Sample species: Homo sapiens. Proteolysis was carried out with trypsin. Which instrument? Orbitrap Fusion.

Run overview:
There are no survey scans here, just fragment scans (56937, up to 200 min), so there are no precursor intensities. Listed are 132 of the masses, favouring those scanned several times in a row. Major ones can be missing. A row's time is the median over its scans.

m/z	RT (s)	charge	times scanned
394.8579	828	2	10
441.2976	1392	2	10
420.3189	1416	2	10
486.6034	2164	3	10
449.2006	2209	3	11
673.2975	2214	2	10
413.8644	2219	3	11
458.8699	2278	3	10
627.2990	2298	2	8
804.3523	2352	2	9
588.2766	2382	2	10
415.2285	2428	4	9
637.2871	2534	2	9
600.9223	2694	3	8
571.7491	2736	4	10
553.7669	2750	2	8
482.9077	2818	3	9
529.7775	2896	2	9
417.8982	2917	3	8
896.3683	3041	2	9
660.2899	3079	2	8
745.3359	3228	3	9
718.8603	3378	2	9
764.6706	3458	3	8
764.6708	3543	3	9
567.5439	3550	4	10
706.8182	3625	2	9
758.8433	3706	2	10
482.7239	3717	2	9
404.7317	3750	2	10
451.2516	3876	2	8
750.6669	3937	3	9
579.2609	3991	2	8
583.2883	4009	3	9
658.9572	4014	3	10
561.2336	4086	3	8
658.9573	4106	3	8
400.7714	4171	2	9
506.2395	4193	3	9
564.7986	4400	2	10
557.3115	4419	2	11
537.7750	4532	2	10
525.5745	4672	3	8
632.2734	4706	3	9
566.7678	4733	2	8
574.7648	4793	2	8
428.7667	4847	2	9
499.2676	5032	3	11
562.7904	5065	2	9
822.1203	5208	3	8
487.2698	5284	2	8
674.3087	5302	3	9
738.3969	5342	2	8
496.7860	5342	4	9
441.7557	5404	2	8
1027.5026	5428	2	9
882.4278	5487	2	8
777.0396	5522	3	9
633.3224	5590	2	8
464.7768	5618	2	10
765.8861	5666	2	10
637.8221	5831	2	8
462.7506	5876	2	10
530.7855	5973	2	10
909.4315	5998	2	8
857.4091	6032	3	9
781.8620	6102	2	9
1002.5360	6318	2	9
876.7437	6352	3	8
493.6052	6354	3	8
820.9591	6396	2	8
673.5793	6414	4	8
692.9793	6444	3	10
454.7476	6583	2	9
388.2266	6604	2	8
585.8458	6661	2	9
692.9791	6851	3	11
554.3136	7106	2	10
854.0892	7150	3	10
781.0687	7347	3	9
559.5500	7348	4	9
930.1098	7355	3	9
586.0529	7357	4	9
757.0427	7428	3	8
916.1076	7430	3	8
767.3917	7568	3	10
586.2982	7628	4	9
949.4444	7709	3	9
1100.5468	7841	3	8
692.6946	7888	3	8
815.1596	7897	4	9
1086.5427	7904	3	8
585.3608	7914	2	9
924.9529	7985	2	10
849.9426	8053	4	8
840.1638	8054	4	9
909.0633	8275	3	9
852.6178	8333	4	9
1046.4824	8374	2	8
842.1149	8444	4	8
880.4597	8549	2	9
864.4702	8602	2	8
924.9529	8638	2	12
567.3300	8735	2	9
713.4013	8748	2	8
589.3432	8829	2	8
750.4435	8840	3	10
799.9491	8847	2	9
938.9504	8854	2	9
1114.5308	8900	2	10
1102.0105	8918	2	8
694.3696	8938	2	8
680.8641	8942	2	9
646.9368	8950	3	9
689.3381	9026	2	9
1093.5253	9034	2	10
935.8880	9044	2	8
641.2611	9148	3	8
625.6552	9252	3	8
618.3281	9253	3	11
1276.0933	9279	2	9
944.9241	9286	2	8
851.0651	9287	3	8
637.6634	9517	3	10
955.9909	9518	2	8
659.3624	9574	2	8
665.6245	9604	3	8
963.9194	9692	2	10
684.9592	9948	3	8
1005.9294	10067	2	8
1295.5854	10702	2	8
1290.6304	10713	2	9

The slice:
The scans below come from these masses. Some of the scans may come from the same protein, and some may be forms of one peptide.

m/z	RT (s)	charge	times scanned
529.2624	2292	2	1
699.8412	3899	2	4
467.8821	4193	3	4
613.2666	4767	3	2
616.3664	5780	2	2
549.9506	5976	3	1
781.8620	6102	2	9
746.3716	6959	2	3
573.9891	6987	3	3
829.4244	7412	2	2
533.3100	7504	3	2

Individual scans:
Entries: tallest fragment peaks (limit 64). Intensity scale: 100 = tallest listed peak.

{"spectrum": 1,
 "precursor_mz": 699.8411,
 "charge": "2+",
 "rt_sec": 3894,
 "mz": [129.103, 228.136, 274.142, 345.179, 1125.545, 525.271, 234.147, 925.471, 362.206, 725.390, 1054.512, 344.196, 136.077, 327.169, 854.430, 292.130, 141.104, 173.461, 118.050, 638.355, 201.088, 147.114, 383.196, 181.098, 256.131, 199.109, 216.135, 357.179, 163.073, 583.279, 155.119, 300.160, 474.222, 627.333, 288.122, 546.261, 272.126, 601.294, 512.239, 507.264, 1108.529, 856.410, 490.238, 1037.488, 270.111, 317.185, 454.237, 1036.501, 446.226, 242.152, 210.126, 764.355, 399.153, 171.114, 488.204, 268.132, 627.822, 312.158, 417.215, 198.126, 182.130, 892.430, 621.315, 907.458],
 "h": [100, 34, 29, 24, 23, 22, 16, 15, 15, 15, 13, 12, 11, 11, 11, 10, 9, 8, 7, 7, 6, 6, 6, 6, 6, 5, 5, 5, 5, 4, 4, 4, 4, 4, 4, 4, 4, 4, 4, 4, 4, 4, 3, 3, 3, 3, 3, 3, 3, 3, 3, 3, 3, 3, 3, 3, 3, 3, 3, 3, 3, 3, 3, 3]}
Leading candidate: SK(+58.01)AEAESLYQSK
Estimated confidence: likely
From: Keratin, type II cytoskeletal 1 (KRT1, P04264) (or a close relative), a common contaminant, if the peptide is right
Peak annotations:
147.11,y1
234.15,y2
362.21,y3
525.27,y4
638.36,y5
725.39,y6
854.43,y7
925.47,y8
1054.51,y9
1125.55,y10
274.14,b2
345.18,b3
474.22,b4
1037.49,b9
583.28,b10^2
129.10,y1-18
216.14,y2-18
344.20,y3-18
507.26,y4-18
907.46,y8-18
454.24,y8-18^2
1036.50,y9-18
1108.53,y10-17
256.13,b2-18
327.17,b3-18
856.41,b8-18
317.19,a3
446.23,a4
201.09,int AE
270.11,int AES-18
272.13,int AEA
288.12,int AES
292.13,int YQ
136.08,immonium Y

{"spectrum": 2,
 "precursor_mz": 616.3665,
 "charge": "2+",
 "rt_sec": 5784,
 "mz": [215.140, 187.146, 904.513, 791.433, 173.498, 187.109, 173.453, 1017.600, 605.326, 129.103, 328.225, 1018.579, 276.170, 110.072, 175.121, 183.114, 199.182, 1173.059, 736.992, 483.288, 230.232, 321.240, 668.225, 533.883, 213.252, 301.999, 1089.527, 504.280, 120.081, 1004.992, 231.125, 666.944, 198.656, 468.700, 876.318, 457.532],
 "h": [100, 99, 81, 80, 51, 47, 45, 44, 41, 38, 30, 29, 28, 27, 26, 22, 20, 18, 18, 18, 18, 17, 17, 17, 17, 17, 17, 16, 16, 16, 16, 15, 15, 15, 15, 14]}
Leading candidate: TLLIK(+58.01)TVETR
Estimated confidence: likely
From: Vimentin (VIM, P08670), if the peptide is right
Peak annotations:
175.12,y1
276.17,y2
504.28,y4
605.33,y5
791.43,y6
904.51,y7
1017.60,y8
215.14,b2
328.23,b3
187.15,a2

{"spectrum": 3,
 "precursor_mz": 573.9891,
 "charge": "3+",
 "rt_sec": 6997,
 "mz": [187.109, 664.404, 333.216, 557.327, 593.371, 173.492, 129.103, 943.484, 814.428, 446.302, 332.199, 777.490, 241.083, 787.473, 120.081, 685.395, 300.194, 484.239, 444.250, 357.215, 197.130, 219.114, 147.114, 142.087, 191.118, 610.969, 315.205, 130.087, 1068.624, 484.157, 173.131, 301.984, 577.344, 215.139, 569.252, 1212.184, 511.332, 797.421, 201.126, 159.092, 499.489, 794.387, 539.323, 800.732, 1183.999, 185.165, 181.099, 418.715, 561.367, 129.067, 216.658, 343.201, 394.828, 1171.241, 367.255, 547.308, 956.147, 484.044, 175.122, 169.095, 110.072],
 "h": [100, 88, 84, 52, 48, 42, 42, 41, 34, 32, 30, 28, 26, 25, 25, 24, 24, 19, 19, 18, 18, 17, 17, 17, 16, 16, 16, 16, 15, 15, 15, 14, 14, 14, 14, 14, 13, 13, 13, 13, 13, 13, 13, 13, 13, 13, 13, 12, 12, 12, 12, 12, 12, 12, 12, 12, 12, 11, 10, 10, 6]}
Leading candidate: KVESLQEEIAFLK(+58.01)K
Estimated confidence: likely
From: Vimentin (VIM, P08670), if the peptide is right
Peak annotations:
147.11,y1
333.22,y2
446.30,y3
593.37,y4
664.40,y5
777.49,y6
357.22,b3
444.25,b4
557.33,b5
685.40,b6
343.20,b6^2
814.43,b7
943.48,b8
129.10,y1-18
130.09,y1-17
315.21,y2-18
215.14,y3-17^2
539.32,b5-18
797.42,b7-17
173.13,int SL-28
191.12,int AF-28
201.13,int SL
219.11,int AF
300.19,int LK(+58.01)
332.20,int IAF
120.08,immonium F

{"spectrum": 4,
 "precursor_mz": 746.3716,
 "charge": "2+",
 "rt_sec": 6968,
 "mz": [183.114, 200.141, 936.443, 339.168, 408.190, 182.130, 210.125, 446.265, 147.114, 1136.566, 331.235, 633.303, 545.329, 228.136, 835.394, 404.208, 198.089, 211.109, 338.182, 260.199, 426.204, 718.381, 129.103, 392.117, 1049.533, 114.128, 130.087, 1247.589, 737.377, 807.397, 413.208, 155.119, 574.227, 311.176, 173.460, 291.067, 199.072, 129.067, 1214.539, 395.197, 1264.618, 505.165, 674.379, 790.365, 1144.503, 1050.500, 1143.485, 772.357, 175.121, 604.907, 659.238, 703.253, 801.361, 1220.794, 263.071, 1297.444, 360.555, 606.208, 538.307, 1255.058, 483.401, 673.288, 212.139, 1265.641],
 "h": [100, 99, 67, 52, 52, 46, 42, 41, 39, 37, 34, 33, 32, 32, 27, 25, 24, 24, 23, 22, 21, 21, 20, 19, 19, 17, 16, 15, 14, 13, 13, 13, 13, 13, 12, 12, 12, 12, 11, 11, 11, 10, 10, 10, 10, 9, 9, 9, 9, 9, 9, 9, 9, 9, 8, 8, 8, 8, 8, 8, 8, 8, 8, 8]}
Leading candidate: QVQSLTC(+58.01)EVDALK
Estimated confidence: confident
From: Vimentin (VIM, P08670)
Peak annotations:
147.11,y1
260.20,y2
331.24,y3
446.27,y4
545.33,y5
674.38,y6
835.39,y7
936.44,y8
1049.53,y9
1136.57,y10
1264.62,y11
228.14,b2
129.10,y1-18
130.09,y1-17
1247.59,y11-17
210.13,b2-18
211.11,b2-17
338.18,b3-18
339.17,b3-17
426.20,b4-17
538.31,b5-18
801.36,b7-17
1144.50,b10-17
1214.54,b11-18
200.14,a2
737.38,precursor-18^2
263.07,int TC(+58.01)
291.07,int C(+58.01)E
392.12,int TC(+58.01)E
505.17,int C(+58.01)EVD

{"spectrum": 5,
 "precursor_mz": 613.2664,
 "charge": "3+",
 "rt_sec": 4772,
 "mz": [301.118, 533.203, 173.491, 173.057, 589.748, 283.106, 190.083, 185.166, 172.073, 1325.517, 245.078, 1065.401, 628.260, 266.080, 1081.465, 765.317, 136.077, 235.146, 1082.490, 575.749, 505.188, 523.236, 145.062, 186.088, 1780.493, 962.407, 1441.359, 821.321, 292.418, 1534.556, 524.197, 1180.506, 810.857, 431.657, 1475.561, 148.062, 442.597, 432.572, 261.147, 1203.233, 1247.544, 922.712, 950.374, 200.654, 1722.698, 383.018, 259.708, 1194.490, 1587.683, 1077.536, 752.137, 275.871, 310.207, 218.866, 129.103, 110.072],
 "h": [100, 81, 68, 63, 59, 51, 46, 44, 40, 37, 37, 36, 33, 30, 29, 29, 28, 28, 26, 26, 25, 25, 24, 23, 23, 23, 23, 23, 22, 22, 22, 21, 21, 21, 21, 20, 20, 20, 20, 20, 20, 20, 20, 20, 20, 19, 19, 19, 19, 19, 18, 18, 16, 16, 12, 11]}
Leading candidate: no reliable match

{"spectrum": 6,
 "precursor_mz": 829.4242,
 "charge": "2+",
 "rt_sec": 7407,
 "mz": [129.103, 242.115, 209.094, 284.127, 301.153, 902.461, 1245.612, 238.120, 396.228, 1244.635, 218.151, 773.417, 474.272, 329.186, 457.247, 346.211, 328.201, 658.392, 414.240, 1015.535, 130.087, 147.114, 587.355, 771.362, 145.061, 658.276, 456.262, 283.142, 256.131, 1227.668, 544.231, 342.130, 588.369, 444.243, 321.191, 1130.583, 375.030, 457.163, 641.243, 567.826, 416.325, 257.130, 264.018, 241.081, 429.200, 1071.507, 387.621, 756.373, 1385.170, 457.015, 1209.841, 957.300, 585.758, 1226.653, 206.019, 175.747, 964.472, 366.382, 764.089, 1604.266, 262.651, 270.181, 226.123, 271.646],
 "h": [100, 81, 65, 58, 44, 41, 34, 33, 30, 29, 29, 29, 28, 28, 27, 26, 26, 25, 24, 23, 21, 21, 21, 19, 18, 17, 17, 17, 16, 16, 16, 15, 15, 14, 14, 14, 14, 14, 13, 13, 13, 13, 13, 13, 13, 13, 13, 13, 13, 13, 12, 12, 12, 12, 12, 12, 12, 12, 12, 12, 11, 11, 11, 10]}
Leading candidate: NK(+58.01)LNDLEDALQQAK
Estimated confidence: likely
From: Keratin, type II cytoskeletal 1 (KRT1, P04264) (or a close relative), a common contaminant, if the peptide is right
Peak annotations:
147.11,y1
218.15,y2
346.21,y3
474.27,y4
587.36,y5
658.39,y6
773.42,y7
902.46,y8
1015.54,y9
1130.58,y10
1244.64,y11
301.15,b2
414.24,b3
1071.51,b9
756.37,b13^2
129.10,y1-18
130.09,y1-17
328.20,y3-18
329.19,y3-17
456.26,y4-18
457.25,y4-17
283.14,b2-18
284.13,b2-17
396.23,b3-18
429.20,int LEDA

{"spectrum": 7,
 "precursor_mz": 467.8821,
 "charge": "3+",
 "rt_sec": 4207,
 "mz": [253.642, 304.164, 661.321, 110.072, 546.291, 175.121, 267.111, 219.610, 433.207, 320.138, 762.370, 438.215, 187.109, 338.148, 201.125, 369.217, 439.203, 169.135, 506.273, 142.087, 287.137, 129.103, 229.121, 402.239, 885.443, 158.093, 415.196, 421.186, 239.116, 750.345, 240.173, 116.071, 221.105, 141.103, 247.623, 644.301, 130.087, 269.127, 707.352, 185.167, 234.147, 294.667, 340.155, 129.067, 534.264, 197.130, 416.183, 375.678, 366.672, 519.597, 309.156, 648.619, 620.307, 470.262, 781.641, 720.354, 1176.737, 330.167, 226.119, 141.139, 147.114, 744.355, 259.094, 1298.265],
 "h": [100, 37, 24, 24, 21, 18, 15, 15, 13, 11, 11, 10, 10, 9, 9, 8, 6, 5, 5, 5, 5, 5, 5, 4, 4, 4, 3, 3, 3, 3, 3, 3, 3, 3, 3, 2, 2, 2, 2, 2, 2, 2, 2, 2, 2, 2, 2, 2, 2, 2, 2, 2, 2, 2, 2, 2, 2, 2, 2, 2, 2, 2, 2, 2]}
Leading candidate: no peptide assigned

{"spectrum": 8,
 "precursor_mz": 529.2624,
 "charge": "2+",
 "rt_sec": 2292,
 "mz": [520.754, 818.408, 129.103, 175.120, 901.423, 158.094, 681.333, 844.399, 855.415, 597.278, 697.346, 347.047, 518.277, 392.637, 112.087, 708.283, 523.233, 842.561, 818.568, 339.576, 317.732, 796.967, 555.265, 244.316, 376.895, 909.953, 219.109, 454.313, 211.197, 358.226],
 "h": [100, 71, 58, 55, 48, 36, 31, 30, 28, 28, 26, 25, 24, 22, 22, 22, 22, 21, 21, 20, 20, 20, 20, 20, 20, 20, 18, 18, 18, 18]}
Leading candidate: RGYYGQSAR
Estimated confidence: confident
From: Tight junction protein 2 (TJP2, Q9UDY2)
Peak annotations:
175.12,y1
518.28,y5
681.33,y6
844.40,y7
901.42,y8
597.28,b5
158.09,y1-17
523.23,b4-17
520.75,precursor-17^2
112.09,immonium R-17

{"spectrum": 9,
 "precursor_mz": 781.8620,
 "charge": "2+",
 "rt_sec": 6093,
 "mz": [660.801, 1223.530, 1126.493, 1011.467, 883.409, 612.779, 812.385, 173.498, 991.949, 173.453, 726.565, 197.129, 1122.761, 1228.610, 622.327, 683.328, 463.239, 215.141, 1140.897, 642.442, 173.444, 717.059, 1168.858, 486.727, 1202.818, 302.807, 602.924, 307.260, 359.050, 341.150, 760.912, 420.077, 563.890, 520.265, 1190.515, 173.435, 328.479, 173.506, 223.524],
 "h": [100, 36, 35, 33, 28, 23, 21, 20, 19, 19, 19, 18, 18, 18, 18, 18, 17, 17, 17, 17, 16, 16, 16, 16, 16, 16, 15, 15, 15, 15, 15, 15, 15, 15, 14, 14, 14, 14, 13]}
Leading candidate: ELPPDQAEYC(+58.01)IAR
Estimated confidence: confident
From: Alpha-actinin-4 (ACTN4, O43707) (or a close relative)
Peak annotations:
520.27,y4
683.33,y5
883.41,y7
1011.47,y8
1126.49,y9
1223.53,y10
660.80,y11^2
215.14,a2
341.15,int PDQ

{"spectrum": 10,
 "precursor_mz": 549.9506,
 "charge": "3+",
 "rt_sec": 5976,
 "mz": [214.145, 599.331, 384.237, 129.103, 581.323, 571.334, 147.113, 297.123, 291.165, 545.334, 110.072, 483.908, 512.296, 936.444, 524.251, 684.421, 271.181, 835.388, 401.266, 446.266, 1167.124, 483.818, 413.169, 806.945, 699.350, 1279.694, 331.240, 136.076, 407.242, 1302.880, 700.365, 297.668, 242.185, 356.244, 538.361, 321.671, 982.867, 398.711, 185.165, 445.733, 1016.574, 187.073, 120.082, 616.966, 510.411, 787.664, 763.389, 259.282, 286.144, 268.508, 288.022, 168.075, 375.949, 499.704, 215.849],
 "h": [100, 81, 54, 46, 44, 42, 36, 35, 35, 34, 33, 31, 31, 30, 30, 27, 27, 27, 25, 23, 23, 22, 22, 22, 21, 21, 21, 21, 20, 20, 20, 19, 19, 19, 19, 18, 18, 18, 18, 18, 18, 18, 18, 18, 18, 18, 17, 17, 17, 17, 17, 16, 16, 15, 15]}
Against scan 4, this peptide measures about 156.10 Da heavier. Recurring here: scan 4's y1, y3, y4, y5, y7 and y8. Moved by the same mass: that scan's b2 to 384.24 (b3 here).
Leading candidate: RQVQSLTC(+58.01)EVDALK
Estimated confidence: confident
From: Vimentin (VIM, P08670)
Peak annotations:
147.11,y1
331.24,y3
446.27,y4
545.33,y5
835.39,y7
936.44,y8
384.24,b3
512.30,b4
599.33,b5
407.24,b7^2
129.10,y1-18
581.32,b5-18
291.17,b5-18^2
356.24,a3
571.33,a5
286.14,int VDA

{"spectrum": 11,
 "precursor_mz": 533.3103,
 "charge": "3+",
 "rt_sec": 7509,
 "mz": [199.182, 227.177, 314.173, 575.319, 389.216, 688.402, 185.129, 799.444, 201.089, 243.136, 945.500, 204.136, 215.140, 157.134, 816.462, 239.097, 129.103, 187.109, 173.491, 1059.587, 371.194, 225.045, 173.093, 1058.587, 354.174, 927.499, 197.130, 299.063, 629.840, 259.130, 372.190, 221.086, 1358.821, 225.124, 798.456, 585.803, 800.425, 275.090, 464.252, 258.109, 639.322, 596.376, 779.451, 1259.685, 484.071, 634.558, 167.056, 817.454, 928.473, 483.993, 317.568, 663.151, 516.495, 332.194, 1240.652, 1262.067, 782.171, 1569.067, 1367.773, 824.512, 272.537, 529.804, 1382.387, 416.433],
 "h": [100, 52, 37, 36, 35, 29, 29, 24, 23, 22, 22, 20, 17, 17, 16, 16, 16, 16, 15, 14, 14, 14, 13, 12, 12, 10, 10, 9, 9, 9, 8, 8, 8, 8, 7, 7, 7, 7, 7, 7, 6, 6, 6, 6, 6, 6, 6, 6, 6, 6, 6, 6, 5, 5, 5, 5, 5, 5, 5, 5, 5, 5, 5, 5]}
Leading candidate: ILLAELEQLK(+58.01)GQGK
Estimated confidence: likely
From: Vimentin (VIM, P08670), if the peptide is right
Peak annotations:
204.14,y2
332.19,y3
389.22,y4
575.32,y5
688.40,y6
816.46,y7
945.50,y8
1058.59,y9
529.80,y9^2
629.84,y11^2
227.18,b2
129.10,y1-18
187.11,y2-17
372.19,y4-17
799.44,y7-17
927.50,y8-18
928.47,y8-17
464.25,y8-18^2
585.80,y10-17^2
1240.65,y11-18
199.18,a2
157.13,int LA-28
173.09,int AE-28
185.13,int LA
201.09,int AE
215.14,int EL-28
225.12,int EL-18
243.14,int EL
258.11,int EQ
314.17,int LAE
371.19,int LEQ
1059.59,y9 M+1

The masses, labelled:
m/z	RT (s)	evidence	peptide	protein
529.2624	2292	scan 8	RGYYGQSAR	TJP2
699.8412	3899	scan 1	SK(+58.01)AEAESLYQSK (uncertain)	KRT1 (or a close relative), a contaminant, if the peptide is right
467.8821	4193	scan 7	unlabelled	-
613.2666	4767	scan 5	unlabelled	-
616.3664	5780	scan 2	TLLIK(+58.01)TVETR (uncertain)	VIM, if the peptide is right
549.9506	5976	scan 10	RQVQSLTC(+58.01)EVDALK	VIM
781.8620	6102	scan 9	ELPPDQAEYC(+58.01)IAR	ACTN4 (or a close relative)
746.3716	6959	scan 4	QVQSLTC(+58.01)EVDALK	VIM
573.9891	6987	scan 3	KVESLQEEIAFLK(+58.01)K (uncertain)	VIM, if the peptide is right
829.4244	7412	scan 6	NK(+58.01)LNDLEDALQQAK (uncertain)	KRT1 (or a close relative), a contaminant, if the peptide is right
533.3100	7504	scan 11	ILLAELEQLK(+58.01)GQGK (uncertain)	VIM, if the peptide is right

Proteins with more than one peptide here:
- Scans 4 and 10: 2 peptides of Vimentin (VIM, P08670). These scans cover residues 321-334 of its 466 residues. Scans 2, 3 and 11 may belong here too.